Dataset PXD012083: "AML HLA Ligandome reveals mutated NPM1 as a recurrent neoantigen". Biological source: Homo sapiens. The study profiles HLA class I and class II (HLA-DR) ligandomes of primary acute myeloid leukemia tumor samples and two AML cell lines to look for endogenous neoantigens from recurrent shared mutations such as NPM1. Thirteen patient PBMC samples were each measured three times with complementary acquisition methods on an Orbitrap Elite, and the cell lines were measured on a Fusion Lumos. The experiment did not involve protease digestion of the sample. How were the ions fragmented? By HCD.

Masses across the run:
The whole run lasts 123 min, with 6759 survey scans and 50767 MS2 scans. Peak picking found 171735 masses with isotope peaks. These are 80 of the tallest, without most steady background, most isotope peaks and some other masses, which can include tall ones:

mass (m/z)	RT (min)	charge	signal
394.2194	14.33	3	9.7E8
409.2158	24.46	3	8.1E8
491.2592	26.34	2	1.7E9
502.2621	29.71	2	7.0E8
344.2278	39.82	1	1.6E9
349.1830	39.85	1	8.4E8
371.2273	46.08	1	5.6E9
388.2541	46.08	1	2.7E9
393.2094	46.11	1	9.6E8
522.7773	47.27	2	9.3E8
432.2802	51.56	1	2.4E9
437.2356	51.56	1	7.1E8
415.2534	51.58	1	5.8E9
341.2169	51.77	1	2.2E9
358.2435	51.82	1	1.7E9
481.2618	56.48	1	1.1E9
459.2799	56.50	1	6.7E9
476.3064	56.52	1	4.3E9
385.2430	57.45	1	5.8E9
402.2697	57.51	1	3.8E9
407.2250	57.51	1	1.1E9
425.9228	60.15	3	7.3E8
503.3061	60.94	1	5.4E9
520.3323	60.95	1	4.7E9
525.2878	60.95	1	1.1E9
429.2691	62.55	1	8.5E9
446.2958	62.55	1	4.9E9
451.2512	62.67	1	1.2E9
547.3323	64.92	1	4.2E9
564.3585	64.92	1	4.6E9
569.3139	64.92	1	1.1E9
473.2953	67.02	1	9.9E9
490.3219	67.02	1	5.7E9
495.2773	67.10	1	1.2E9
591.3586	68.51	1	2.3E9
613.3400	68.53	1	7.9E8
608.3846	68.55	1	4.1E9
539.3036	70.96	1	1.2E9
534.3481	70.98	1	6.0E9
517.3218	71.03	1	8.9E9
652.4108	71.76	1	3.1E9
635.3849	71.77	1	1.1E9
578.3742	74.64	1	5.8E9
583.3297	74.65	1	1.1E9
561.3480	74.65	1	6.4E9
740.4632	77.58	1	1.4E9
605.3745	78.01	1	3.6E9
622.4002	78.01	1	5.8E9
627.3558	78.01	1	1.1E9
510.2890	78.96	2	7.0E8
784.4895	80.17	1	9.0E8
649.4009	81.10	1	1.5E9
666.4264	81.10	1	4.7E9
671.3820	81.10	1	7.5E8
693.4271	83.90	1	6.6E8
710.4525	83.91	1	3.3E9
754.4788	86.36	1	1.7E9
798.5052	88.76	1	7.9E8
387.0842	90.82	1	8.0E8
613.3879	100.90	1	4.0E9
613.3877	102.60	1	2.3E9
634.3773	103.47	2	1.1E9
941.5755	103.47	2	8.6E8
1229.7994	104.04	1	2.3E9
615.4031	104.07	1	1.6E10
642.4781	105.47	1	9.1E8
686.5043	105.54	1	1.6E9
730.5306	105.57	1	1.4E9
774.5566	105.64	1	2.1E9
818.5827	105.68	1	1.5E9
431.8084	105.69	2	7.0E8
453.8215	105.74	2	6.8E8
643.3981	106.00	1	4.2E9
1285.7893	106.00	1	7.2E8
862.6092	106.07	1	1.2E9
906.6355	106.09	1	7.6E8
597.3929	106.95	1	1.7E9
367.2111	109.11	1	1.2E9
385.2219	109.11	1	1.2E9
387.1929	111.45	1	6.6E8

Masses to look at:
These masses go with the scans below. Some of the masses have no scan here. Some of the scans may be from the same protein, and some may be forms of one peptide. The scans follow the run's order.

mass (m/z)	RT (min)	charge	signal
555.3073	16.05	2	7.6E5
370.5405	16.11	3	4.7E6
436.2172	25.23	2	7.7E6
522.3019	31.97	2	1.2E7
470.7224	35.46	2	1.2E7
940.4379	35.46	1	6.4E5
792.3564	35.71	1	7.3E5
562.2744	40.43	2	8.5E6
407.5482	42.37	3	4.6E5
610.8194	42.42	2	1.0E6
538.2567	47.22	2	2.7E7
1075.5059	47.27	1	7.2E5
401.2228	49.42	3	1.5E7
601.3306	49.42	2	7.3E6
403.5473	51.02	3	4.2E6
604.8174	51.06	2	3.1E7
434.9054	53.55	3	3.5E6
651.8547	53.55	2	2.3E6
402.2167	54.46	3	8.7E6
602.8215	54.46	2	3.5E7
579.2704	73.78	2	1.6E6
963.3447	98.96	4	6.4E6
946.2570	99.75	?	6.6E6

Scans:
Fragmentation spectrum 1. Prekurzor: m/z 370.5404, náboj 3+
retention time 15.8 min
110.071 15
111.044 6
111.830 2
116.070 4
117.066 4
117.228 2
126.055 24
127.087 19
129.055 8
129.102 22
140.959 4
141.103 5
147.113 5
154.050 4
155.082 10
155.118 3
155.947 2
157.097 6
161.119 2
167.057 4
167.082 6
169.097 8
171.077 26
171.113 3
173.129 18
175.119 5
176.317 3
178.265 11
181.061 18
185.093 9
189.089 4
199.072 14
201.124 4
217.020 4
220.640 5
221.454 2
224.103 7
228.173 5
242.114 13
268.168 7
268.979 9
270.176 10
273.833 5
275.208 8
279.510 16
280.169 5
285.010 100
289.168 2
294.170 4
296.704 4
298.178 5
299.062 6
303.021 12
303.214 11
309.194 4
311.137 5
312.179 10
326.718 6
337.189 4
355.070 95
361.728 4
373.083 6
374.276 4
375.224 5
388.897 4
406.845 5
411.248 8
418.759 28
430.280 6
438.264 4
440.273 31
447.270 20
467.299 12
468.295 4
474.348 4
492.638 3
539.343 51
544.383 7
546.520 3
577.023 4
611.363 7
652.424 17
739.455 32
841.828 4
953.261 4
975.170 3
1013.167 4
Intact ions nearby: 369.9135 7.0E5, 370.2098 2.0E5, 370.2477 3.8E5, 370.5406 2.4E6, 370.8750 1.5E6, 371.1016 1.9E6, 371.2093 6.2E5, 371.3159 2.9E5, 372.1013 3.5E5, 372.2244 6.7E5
Top hit: ESGPSIVHRK (confidence 0.99)
Assignments: 147.11 [y1]; 303.21 [y2]; 440.27 [y3]; 220.64 [y3++]; 539.34 [y4]; 270.18 [y4++]; 652.42 [y5]; 326.72 [y5++]; 739.46 [y6]; 418.76 [y7++]; 279.51 [y7+++]; 447.27 [y8++]; 129.10 [y1-H2O]; 438.26 [y8-H2O++]; 199.07 [b2-H2O]; 189.09 [a2]; 224.10 [int(SGP-H2O)]; 242.11 [int(SGP)]; 298.18 [int(PSI)]; 110.07 [imm(H)]

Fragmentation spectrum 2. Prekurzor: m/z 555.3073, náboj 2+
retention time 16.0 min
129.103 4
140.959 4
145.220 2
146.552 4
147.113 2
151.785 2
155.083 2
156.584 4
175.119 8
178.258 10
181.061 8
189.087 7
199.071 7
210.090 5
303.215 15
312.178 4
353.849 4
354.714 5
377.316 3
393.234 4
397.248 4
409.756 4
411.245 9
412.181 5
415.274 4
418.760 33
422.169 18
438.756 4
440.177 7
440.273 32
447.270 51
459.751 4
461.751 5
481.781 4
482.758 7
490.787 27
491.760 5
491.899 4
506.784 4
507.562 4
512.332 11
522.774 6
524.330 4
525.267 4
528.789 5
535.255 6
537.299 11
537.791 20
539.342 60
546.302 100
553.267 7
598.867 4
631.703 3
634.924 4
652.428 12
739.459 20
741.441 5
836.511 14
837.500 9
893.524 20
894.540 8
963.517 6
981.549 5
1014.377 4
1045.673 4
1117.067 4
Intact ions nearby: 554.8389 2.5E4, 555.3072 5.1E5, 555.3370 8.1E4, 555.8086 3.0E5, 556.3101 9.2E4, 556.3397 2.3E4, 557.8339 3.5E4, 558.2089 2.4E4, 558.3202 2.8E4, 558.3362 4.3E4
The same neutral mass as scan 1, in a different charge state and at about the same time. Recurring here: that scan's y1, y2, y3, y4, y5, y6, y7++ and y8++.
Top hit: ESGPSIVHRK (confidence 0.99)
Assignments: 147.11 [y1]; 303.22 [y2]; 440.27 [y3]; 539.34 [y4]; 652.43 [y5]; 739.46 [y6]; 836.51 [y7]; 418.76 [y7++]; 447.27 [y8++]; 490.79 [y9++]; 129.10 [y1-H2O]; 409.76 [y7-H2O++]; 438.76 [y8-NH3++]; 481.78 [y9-H2O++]; 199.07 [b2-H2O]; 440.18 [b5-H2O]; 553.27 [b6-H2O]; 189.09 [a2]; 546.30 [prec-H2O++]; 155.08 [int(GP)]; 393.23 [int(VHR)]; 397.25 [int(PSIV)]

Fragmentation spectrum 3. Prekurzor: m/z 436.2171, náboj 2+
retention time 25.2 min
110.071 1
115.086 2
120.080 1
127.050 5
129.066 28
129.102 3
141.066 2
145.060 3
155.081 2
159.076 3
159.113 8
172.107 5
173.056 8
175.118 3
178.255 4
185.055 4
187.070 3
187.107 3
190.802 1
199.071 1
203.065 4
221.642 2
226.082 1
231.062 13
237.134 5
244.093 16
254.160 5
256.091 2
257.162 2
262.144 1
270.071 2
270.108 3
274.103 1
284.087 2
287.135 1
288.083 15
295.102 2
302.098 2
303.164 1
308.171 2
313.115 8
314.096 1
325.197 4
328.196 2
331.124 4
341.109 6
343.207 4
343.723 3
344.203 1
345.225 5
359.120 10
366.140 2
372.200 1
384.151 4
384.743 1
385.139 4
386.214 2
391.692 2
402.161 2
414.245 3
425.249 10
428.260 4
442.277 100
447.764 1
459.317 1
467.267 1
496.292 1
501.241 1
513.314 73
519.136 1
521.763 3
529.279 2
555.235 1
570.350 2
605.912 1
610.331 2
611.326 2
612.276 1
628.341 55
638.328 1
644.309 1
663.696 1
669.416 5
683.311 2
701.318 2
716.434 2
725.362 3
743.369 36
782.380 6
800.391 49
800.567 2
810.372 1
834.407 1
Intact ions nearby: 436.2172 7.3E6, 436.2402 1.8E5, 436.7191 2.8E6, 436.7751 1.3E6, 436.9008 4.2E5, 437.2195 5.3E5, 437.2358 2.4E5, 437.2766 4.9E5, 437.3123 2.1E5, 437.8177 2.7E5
Top hit: AGDDAPRAV (confidence 0.99)
Assignments: 345.23 [y3]; 442.28 [y4]; 221.64 [y4++]; 513.31 [y5]; 257.16 [y5++]; 628.34 [y6]; 743.37 [y7]; 800.39 [y8]; 129.07 [b2]; 244.09 [b3]; 359.12 [b4]; 683.31 [b7]; 328.20 [y3-NH3]; 425.25 [y4-NH3]; 496.29 [y5-NH3]; 610.33 [y6-H2O]; 725.36 [y7-H2O]; 782.38 [y8-H2O]; 391.69 [y8-H2O++]; 226.08 [b3-H2O]; 341.11 [b4-H2O]; 331.12 [a4]; 145.06 [int(GD-CO)]; 159.08 [int(DA-CO)]; 173.06 [int(GD)]; 187.07 [int(DA)]; 203.07 [int(DD-CO)]; 231.06 [int(DD)]; 254.16 [int(PR)]; 288.08 [int(GDD)]; 302.10 [int(DDA)]; 325.20 [int(APR)]

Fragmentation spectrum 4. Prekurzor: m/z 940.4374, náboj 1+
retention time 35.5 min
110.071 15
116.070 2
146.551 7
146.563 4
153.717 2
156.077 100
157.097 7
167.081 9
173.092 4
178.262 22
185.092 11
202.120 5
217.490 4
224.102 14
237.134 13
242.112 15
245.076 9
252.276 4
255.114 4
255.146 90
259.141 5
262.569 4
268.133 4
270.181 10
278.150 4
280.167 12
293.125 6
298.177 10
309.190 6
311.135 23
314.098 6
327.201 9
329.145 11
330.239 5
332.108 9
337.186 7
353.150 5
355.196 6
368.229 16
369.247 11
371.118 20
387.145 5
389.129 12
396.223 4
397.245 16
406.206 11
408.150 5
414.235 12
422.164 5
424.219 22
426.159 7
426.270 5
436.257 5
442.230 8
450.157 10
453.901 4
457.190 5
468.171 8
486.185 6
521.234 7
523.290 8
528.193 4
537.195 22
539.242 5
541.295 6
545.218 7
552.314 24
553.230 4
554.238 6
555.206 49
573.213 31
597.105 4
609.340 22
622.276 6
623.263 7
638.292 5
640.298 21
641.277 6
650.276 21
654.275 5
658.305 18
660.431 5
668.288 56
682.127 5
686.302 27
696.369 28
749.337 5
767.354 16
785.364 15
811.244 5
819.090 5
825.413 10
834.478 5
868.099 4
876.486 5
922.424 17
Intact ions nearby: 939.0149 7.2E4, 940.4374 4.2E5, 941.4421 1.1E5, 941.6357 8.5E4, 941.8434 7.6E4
Top hit: DESGPSIVH (confidence 0.99)
Assignments: 156.08 [y1]; 255.15 [y2]; 368.23 [y3]; 552.31 [y5]; 609.34 [y6]; 696.37 [y7]; 825.41 [y8]; 245.08 [b2]; 332.11 [b3]; 389.13 [b4]; 486.19 [b5]; 573.21 [b6]; 686.30 [b7]; 785.36 [b8]; 237.13 [y2-H2O]; 371.12 [b4-H2O]; 468.17 [b5-H2O]; 555.21 [b6-H2O]; 668.29 [b7-H2O]; 767.35 [b8-H2O]; 545.22 [a6]; 658.31 [a7]; 922.42 [prec-H2O]; 157.10 [int(PS-CO)]; 167.08 [int(PS-H2O)]; 185.09 [int(PS)]; 224.10 [int(SGP-H2O)]; 242.11 [int(SGP)]; 280.17 [int(PSI-H2O)]; 298.18 [int(PSI)]; 329.15 [int(SGPS)]; 355.20 [int(GPSI)]; 397.25 [int(PSIV)]; 110.07 [imm(H)]

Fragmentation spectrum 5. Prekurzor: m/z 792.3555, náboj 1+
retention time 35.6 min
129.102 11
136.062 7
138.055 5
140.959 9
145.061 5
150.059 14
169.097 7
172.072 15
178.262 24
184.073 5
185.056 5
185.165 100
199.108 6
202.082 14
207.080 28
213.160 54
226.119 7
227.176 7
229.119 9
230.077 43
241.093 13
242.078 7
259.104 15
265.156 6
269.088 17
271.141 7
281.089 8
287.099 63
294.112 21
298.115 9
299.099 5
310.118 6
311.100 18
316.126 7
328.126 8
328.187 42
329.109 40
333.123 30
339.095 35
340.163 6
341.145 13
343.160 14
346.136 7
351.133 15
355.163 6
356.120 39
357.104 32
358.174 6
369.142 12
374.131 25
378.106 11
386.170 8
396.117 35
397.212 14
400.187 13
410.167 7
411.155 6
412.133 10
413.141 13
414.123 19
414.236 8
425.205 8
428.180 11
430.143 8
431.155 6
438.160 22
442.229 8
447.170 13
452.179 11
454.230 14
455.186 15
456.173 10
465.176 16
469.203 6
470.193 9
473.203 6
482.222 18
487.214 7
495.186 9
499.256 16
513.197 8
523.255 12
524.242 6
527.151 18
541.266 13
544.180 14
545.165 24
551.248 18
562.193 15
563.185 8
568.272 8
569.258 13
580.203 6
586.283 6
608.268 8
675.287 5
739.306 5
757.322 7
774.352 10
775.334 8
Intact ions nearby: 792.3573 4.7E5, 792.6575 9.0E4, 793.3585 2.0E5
Top hit: VIDNGSGM (confidence 0.99)
Assignments: 150.06 [y1]; 207.08 [y2]; 294.11 [y3]; 351.13 [y4]; 465.18 [y5]; 580.20 [y6]; 213.16 [b2]; 328.19 [b3]; 442.23 [b4]; 499.26 [b5]; 586.28 [b6]; 333.12 [y4-H2O]; 447.17 [y5-H2O]; 562.19 [y6-H2O]; 425.21 [b4-NH3]; 482.22 [b5-NH3]; 568.27 [b6-H2O]; 569.26 [b6-NH3]; 185.17 [a2]; 414.24 [a4]; 774.35 [prec-H2O]; 775.33 [prec-NH3]; 184.07 [int(GSG-H2O)]; 202.08 [int(GSG)]; 241.09 [int(NGS-H2O)]; 259.10 [int(NGS)]; 287.10 [int(DNG)]; 316.13 [int(NGSG)]; 343.16 [int(IDN)]; 374.13 [int(DNGS)]

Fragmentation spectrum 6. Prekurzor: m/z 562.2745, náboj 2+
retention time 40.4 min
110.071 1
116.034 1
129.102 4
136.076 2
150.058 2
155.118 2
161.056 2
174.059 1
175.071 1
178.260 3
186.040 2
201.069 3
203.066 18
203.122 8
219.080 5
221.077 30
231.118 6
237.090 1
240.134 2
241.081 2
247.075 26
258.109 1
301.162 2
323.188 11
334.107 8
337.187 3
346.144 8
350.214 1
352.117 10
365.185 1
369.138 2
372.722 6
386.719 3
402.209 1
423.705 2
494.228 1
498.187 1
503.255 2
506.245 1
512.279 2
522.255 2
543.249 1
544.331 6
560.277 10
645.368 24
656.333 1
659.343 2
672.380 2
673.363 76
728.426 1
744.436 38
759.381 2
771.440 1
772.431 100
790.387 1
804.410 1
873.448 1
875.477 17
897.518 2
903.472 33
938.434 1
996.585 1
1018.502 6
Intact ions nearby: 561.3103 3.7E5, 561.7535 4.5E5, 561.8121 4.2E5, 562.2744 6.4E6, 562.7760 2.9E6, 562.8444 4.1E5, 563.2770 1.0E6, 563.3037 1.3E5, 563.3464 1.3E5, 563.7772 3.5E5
Top hit: SGRTTGIVMDS (confidence 0.99)
Assignments: 221.08 [y2]; 352.12 [y3]; 301.16 [b3]; 402.21 [b4]; 503.26 [b5]; 560.28 [b6]; 673.36 [b7]; 337.19 [b7++]; 772.43 [b8]; 386.72 [b8++]; 903.47 [b9]; 1018.50 [b10]; 203.07 [y2-H2O]; 334.11 [y3-H2O]; 543.25 [b6-NH3]; 656.33 [b7-NH3]; 645.37 [a7]; 744.44 [a8]; 875.48 [a9]; 203.12 [int(VM-CO)]; 219.08 [int(MD-CO)]; 231.12 [int(VM)]; 247.08 [int(MD)]; 346.14 [int(VMD)]

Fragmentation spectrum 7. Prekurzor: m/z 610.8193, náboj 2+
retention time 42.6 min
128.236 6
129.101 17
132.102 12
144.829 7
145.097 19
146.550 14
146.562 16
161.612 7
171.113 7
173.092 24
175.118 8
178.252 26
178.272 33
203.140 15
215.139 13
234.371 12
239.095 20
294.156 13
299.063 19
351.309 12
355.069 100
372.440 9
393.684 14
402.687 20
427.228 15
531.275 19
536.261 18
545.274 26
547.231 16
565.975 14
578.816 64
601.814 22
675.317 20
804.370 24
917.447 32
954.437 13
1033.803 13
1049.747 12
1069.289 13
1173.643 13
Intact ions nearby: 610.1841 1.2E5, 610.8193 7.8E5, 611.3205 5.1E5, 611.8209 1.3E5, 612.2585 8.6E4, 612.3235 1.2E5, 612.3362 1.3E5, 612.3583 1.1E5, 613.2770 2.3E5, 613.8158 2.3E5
Top hit: DRM[+15.9949]QKEITAL (confidence 0.99)
Assignments: 132.10 [y1]; 203.14 [y2]; 547.23 [b4]; 804.37 [b6]; 402.69 [b6++]; 917.45 [b7]; 545.27 [b9++]; 393.68 [b6-H2O++]; 601.81 [prec-H2O++]

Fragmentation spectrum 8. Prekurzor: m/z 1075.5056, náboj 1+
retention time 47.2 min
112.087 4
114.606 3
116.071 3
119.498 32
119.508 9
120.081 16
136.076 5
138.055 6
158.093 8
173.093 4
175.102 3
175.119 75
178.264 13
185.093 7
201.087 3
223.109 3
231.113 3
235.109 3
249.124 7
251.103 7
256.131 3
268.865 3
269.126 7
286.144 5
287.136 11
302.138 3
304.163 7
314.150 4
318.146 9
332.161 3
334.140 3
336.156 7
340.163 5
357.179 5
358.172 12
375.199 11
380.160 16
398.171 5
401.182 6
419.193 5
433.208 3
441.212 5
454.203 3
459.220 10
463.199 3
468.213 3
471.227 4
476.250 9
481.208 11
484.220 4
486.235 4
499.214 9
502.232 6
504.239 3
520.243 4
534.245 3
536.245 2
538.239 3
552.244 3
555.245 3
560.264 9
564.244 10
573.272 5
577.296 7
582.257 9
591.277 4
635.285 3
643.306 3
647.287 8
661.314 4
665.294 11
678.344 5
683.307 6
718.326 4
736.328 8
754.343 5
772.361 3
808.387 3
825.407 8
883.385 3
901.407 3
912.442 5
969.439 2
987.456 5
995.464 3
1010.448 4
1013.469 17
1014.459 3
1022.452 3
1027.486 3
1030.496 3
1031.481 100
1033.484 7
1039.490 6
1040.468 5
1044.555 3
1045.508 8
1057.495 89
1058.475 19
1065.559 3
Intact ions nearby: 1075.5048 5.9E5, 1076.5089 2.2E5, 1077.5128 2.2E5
Top hit: YSFTTTAER (confidence 0.99)
Assignments: 175.12 [y1]; 304.16 [y2]; 375.20 [y3]; 476.25 [y4]; 577.30 [y5]; 678.34 [y6]; 825.41 [y7]; 912.44 [y8]; 251.10 [b2]; 398.17 [b3]; 499.21 [b4]; 772.36 [b7]; 901.41 [b8]; 459.22 [y4-NH3]; 560.26 [y5-NH3]; 661.31 [y6-NH3]; 808.39 [y7-NH3]; 481.21 [b4-H2O]; 582.26 [b5-H2O]; 683.31 [b6-H2O]; 754.34 [b7-H2O]; 883.39 [b8-H2O]; 223.11 [a2]; 471.23 [a4]; 1057.50 [prec-H2O]; 1058.48 [prec-NH3]; 173.09 [int(TA)]; 201.09 [int(AE)]; 231.11 [int(FT-H2O)]; 235.11 [int(SF)]; 249.12 [int(FT)]; 302.14 [int(TAE)]; 318.15 [int(SFT-H2O)]; 336.16 [int(SFT)]; 112.09 [imm(R-NH3)]; 120.08 [imm(F)]; 136.08 [imm(Y)]

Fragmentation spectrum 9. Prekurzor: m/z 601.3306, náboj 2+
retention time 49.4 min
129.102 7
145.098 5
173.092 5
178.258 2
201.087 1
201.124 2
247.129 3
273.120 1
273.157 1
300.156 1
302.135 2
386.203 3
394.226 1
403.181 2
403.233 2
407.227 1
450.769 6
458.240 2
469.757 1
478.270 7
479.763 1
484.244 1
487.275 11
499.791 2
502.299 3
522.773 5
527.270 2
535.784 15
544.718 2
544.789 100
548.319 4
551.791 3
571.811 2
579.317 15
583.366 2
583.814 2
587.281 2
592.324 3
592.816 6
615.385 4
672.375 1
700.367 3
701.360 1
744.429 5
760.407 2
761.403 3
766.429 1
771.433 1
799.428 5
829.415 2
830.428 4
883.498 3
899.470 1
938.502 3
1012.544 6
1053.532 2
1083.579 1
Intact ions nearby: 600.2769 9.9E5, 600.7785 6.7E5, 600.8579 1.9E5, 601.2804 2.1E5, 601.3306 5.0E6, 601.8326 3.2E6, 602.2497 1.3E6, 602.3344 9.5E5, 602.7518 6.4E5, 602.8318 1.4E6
Top hit: TAEREIVRDI (confidence 0.99)
Assignments: 247.13 [y2]; 403.23 [y3]; 502.30 [y4]; 615.39 [y5]; 744.43 [y6]; 450.77 [y7++]; 173.09 [b2]; 302.14 [b3]; 458.24 [b4]; 587.28 [b5]; 700.37 [b6]; 799.43 [b7]; 478.27 [b8++]; 535.78 [b9++]; 386.20 [y3-NH3]; 883.50 [y7-NH3]; 1012.54 [y8-NH3]; 1083.58 [y9-NH3]; 938.50 [b8-NH3]; 469.76 [b8-NH3++]; 1053.53 [b9-NH3]; 527.27 [b9-NH3++]; 145.10 [a2]; 672.38 [a6]; 771.43 [a7]; 592.32 [prec-H2O++]; 592.82 [prec-NH3++]

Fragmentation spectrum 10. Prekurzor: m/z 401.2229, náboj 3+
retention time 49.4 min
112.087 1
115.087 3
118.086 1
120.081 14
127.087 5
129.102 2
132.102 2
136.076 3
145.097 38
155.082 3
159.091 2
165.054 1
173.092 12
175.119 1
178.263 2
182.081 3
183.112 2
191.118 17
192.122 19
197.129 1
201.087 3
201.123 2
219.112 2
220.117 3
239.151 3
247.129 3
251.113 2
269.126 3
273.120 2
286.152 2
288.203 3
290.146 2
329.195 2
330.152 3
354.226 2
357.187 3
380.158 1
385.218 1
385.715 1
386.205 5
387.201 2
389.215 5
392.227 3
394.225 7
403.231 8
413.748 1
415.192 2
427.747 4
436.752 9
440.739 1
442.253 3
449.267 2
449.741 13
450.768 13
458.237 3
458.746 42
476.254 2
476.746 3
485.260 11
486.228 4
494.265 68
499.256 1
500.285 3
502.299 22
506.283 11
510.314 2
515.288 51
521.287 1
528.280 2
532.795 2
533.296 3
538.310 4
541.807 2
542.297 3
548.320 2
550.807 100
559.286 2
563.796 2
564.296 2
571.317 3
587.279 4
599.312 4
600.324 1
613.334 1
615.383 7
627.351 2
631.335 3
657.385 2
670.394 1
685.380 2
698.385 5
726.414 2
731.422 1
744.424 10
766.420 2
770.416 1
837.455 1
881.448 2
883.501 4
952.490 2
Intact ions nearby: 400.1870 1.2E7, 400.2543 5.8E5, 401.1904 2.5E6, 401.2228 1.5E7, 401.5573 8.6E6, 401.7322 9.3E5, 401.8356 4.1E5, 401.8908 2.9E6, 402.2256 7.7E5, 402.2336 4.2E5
Same neutral mass as scan 9, at another charge and at about the same time. The peaks in common include scan 9's b4, b5, y2, y3, y4, y5, y6 and y7++.
Top hit: TAEREIVRDI (confidence 0.99)
Assignments: 132.10 [y1]; 247.13 [y2]; 403.23 [y3]; 502.30 [y4]; 615.38 [y5]; 744.42 [y6]; 450.77 [y7++]; 515.29 [y8++]; 550.81 [y9++]; 173.09 [b2]; 458.24 [b4]; 587.28 [b5]; 385.22 [y3-H2O]; 386.21 [y3-NH3]; 726.41 [y6-H2O]; 883.50 [y7-NH3]; 442.25 [y7-NH3++]; 506.28 [y8-H2O++]; 541.81 [y9-H2O++]; 542.30 [y9-NH3++]; 155.08 [b2-H2O]; 145.10 [a2]; 559.29 [a5]; 201.09 [int(AE)]; 286.15 [int(ER)]; 357.19 [int(AER)]; 415.19 [int(ERE)]; 486.23 [int(AERE)]; 528.28 [int(EREI)]; 112.09 [imm(R-NH3)]

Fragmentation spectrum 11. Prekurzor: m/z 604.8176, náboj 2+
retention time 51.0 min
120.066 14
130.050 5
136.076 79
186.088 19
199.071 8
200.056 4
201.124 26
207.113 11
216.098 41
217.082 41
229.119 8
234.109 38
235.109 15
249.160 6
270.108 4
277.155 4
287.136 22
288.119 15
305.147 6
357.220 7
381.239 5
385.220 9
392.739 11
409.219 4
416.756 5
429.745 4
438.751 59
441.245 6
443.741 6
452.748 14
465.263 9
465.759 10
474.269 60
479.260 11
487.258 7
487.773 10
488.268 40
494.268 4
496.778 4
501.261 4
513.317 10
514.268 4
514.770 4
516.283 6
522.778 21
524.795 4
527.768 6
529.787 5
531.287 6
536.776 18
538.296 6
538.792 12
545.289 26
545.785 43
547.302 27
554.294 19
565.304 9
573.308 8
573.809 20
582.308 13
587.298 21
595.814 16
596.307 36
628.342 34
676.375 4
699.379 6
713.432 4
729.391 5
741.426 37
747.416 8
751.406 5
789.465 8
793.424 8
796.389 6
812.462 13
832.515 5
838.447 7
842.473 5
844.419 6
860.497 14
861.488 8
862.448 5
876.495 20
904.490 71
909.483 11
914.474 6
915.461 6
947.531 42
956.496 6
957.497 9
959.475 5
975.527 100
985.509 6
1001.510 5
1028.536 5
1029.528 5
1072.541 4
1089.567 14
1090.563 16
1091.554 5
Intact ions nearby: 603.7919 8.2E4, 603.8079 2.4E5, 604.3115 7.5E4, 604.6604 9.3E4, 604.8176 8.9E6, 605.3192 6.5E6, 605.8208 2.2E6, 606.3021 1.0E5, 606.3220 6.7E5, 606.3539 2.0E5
Top hit: DIRKDLYANT (confidence 0.99)
Assignments: 120.07 [y1]; 234.11 [y2]; 305.15 [y3]; 547.30 [y9++]; 229.12 [b2]; 385.22 [b3]; 513.32 [b4]; 628.34 [b5]; 741.43 [b6]; 904.49 [b7]; 452.75 [b7++]; 975.53 [b8]; 488.27 [b8++]; 1089.57 [b9]; 545.29 [b9++]; 216.10 [y2-H2O]; 217.08 [y2-NH3]; 287.14 [y3-H2O]; 288.12 [y3-NH3]; 538.30 [y9-H2O++]; 538.79 [y9-NH3++]; 443.74 [b7-H2O++]; 479.26 [b8-H2O++]; 1072.54 [b9-NH3]; 536.78 [b9-NH3++]; 201.12 [a2]; 713.43 [a6]; 876.50 [a7]; 947.53 [a8]; 595.81 [prec-H2O++]; 596.31 [prec-NH3++]; 186.09 [int(AN)]; 207.11 [int(YA-CO)]; 235.11 [int(YA)]; 249.16 [int(LY-CO)]; 277.16 [int(LY)]; 136.08 [imm(Y)]; 1090.56 [b9 isotope]

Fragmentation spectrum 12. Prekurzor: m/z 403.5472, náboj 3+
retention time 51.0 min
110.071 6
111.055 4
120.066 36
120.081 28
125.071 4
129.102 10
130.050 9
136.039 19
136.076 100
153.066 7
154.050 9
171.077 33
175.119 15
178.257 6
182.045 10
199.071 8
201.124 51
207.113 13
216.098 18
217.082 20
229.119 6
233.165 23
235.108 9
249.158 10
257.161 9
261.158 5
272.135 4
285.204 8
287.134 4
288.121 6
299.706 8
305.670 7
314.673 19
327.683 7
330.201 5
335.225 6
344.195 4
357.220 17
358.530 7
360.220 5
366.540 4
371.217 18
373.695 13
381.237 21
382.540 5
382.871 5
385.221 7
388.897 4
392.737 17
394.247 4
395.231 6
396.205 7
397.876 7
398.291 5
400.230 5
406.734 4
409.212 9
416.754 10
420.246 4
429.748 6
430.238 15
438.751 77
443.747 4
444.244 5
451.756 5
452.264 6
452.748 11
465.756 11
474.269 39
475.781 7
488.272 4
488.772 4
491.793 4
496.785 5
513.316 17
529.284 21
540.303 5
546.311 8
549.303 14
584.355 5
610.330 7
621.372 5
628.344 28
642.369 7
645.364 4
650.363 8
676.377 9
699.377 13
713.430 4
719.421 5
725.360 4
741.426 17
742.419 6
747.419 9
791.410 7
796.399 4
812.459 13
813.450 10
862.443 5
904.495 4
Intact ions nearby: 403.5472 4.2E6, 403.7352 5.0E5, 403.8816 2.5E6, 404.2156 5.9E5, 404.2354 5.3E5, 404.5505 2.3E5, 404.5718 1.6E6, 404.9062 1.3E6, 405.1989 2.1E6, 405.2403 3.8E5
Same neutral mass as scan 11, in a different charge state and at about the same time. The peaks in common include scan 11's b3, b4, b5, b6, b7, b7++, b8++ and y1.
Top hit: DIRKDLYANT (confidence 0.99)
Assignments: 120.07 [y1]; 229.12 [b2]; 385.22 [b3]; 513.32 [b4]; 257.16 [b4++]; 628.34 [b5]; 314.67 [b5++]; 741.43 [b6]; 371.22 [b6++]; 904.50 [b7]; 452.75 [b7++]; 488.27 [b8++]; 216.10 [y2-H2O]; 217.08 [y2-NH3]; 287.13 [y3-H2O]; 288.12 [y3-NH3]; 610.33 [b5-H2O]; 305.67 [b5-H2O++]; 443.75 [b7-H2O++]; 201.12 [a2]; 357.22 [a3]; 713.43 [a6]; 397.88 [prec-NH3+++]; 398.29 [int(IRK)]; 400.23 [int(RKD)]; 136.08 [imm(Y)]; 444.24 [b7-H2O++ isotope]; 488.77 [b8++ isotope]

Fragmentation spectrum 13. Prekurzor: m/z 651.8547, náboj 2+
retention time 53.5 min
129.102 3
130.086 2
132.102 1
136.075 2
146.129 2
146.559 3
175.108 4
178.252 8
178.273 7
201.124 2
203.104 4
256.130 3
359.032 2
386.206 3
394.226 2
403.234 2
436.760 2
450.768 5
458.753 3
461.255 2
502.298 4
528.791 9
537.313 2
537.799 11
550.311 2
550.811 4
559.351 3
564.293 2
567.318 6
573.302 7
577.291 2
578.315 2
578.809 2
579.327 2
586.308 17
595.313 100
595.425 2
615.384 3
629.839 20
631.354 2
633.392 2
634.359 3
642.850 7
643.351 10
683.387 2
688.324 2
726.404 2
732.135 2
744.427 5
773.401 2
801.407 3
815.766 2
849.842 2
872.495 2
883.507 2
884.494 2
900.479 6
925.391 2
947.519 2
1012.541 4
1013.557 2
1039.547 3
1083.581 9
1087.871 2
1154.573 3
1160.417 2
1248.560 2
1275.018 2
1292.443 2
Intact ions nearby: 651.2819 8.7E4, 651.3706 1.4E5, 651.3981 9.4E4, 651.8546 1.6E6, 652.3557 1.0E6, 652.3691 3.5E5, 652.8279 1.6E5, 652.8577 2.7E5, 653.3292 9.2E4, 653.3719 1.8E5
Against scan 10, the neutral mass is about 101.05 Da heavier. Shared peaks include that scan's y1, y3, y4, y5, y6, y7++ and y9++. Moved by the same mass: that scan's b5 to 688.32 (b6 here).
Top hit: TTAEREIVRDI (confidence 0.99)
Assignments: 132.10 [y1]; 403.23 [y3]; 502.30 [y4]; 615.38 [y5]; 744.43 [y6]; 450.77 [y7++]; 550.81 [y9++]; 203.10 [b2]; 688.32 [b6]; 801.41 [b7]; 900.48 [b8]; 528.79 [b9++]; 586.31 [b10++]; 386.21 [y3-NH3]; 726.40 [y6-H2O]; 883.51 [y7-NH3]; 1012.54 [y8-NH3]; 1083.58 [y9-NH3]; 256.13 [b3-H2O]; 1039.55 [b9-NH3]; 1154.57 [b10-NH3]; 175.11 [a2]; 642.85 [prec-H2O++]; 643.35 [prec-NH3++]

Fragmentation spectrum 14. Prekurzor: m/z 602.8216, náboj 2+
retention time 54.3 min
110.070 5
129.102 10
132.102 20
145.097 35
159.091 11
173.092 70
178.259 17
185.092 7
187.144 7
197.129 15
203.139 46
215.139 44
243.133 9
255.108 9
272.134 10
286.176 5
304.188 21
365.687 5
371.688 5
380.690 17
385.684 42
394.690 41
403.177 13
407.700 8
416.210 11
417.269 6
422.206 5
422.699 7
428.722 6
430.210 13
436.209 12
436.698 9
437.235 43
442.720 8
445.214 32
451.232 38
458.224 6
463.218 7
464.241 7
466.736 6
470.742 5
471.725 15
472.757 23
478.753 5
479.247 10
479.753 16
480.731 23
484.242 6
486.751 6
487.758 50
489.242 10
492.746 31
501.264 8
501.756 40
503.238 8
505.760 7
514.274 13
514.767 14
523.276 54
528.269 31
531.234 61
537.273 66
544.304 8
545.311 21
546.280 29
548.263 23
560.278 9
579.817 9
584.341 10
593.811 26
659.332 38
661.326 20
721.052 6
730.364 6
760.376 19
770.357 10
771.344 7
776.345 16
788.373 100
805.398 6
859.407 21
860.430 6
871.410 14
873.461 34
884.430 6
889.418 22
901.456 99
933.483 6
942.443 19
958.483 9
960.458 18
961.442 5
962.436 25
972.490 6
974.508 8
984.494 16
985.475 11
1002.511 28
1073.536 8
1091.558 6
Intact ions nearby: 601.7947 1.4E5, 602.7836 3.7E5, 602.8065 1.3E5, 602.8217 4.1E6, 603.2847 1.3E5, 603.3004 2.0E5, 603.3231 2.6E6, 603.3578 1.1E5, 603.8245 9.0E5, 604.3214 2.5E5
Against scan 7, the neutral mass is about 16.00 Da lighter. Recurring here: that scan's y1 and y2. Shifted by that mass, divided by the ion's charge: that scan's b4 to 531.23, b6 to 788.37, b6++ to 394.69, b7 to 901.46, b9++ to 537.27.
Top hit: DRMQKEITAL (confidence 0.99)
Assignments: 132.10 [y1]; 203.14 [y2]; 304.19 [y3]; 417.27 [y4]; 545.31 [y9++]; 272.13 [b2]; 403.18 [b3]; 531.23 [b4]; 659.33 [b5]; 788.37 [b6]; 394.69 [b6++]; 901.46 [b7]; 451.23 [b7++]; 1002.51 [b8]; 501.76 [b8++]; 1073.54 [b9]; 537.27 [b9++]; 286.18 [y3-H2O]; 255.11 [b2-NH3]; 770.36 [b6-H2O]; 771.34 [b6-NH3]; 385.68 [b6-H2O++]; 884.43 [b7-NH3]; 442.72 [b7-NH3++]; 984.49 [b8-H2O]; 985.48 [b8-NH3]; 492.75 [b8-H2O++]; 528.27 [b9-H2O++]; 503.24 [a4]; 760.38 [a6]; 873.46 [a7]; 974.51 [a8]; 593.81 [prec-H2O++]; 145.10 [int(TA-CO)]; 173.09 [int(TA)]; 187.14 [int(IT-CO)]; 197.13 [int(IT-H2O)]; 215.14 [int(IT)]; 243.13 [int(EI)]; 416.21 [int(RMQ)]; 544.30 [int(RMQK)]

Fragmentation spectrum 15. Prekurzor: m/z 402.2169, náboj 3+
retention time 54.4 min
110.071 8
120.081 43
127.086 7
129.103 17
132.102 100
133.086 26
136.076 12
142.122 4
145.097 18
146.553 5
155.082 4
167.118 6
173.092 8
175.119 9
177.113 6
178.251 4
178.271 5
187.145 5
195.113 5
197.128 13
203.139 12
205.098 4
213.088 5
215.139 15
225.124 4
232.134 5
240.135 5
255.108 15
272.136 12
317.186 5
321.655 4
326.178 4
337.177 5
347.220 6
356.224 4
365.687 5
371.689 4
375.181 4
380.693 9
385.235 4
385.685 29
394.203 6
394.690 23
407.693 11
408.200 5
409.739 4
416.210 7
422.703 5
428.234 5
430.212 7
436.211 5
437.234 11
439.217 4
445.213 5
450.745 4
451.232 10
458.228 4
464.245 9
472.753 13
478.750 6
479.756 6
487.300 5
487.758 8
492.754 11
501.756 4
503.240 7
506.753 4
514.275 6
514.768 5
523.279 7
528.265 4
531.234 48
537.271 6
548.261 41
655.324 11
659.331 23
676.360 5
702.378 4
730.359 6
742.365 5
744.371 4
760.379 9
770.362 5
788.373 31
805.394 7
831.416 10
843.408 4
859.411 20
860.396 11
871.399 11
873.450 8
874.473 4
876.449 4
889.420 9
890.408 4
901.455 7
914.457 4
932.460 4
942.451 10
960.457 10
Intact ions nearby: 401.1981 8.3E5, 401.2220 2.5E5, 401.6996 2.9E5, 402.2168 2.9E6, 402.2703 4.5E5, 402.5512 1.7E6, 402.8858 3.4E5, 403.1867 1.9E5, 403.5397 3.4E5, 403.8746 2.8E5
The same neutral mass as scan 14, at another charge and at about the same time. Recurring here: that scan's b6, b6++, b7, b7++, b8++, b9++, y1 and y2.
Top hit: DRMQKEITAL (confidence 0.99)
Assignments: 132.10 [y1]; 203.14 [y2]; 272.14 [b2]; 531.23 [b4]; 659.33 [b5]; 788.37 [b6]; 394.69 [b6++]; 901.46 [b7]; 451.23 [b7++]; 501.76 [b8++]; 537.27 [b9++]; 255.11 [b2-NH3]; 321.66 [b5-NH3++]; 770.36 [b6-H2O]; 385.69 [b6-H2O++]; 492.75 [b8-H2O++]; 528.27 [b9-H2O++]; 375.18 [a3]; 503.24 [a4]; 760.38 [a6]; 416.21 [int(RMQ)]

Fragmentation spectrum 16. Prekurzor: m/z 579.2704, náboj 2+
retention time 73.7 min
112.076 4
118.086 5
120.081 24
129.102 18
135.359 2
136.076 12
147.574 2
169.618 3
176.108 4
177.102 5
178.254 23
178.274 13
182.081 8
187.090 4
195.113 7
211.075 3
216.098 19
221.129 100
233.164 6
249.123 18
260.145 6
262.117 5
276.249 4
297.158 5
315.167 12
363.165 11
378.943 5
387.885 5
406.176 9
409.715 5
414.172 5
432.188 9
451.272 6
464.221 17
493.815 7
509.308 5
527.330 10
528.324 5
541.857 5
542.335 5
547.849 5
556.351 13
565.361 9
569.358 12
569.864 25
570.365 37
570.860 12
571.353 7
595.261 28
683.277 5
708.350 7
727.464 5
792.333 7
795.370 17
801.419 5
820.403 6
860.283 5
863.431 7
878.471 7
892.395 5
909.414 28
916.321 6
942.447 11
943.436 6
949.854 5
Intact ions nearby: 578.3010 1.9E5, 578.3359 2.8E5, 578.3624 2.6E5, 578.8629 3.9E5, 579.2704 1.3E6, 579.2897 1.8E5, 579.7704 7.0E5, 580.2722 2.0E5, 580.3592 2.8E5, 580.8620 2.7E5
Top hit: TFNSIMKCDV (confidence 0.98)
Assignments: 118.09 [y1]; 464.22 [y4]; 595.26 [y5]; 708.35 [y6]; 795.37 [y7]; 909.41 [y8]; 249.12 [b2]; 363.17 [b3]; 892.40 [y8-NH3]; 432.19 [b4-H2O]; 221.13 [a2]; 297.16 [int(NSI-H2O)]; 315.17 [int(NSI)]; 120.08 [imm(F)]

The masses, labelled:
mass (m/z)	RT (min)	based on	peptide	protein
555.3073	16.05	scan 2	ESGPSIVHRK	ACTG1 (or a close relative)
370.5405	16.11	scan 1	ESGPSIVHRK	ACTG1 (or a close relative)
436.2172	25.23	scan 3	AGDDAPRAV	ACTG1 (or a close relative)
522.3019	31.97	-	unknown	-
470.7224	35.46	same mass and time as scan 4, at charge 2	DESGPSIVH	ACTG1 (or a close relative)
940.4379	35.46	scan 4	DESGPSIVH	ACTG1 (or a close relative)
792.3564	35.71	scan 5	VIDNGSGM	ACTG1 (or a close relative)
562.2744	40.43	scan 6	SGRTTGIVMDS	ACTG1 (or a close relative)
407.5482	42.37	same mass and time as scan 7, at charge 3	DRM[+15.9949]QKEITAL	ACTG1 (or a close relative)
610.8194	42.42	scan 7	DRM[+15.9949]QKEITAL	ACTG1 (or a close relative)
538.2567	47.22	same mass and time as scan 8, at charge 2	YSFTTTAER	ACTG1 (or a close relative)
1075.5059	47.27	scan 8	YSFTTTAER	ACTG1 (or a close relative)
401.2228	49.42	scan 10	TAEREIVRDI	ACTG1 (or a close relative)
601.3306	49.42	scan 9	TAEREIVRDI	ACTG1 (or a close relative)
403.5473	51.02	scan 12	DIRKDLYANT	ACTG1 (or a close relative)
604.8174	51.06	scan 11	DIRKDLYANT	ACTG1 (or a close relative)
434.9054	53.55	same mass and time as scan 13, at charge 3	TTAEREIVRDI	ACTG1 (or a close relative)
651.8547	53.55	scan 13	TTAEREIVRDI	ACTG1 (or a close relative)
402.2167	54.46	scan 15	DRMQKEITAL	ACTG1 (or a close relative)
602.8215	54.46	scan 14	DRMQKEITAL	ACTG1 (or a close relative)
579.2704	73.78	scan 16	TFNSIMKCDV	ACTG1 (or a close relative)
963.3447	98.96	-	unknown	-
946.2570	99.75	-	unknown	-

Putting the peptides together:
- Scans 1, 2, 3, 4, 5, 6, 7, 8, 9, 10, 11, 12, 13, 14, 15 and 16: 11 peptides of Actin, cytoplasmic 2 (ACTG1, P63261). These scans cover residues 9-16, 22-30, 145-155, 198-212, 278-297, 311-320 and 363-373 of its 375 residues. Each could also come from a close relative.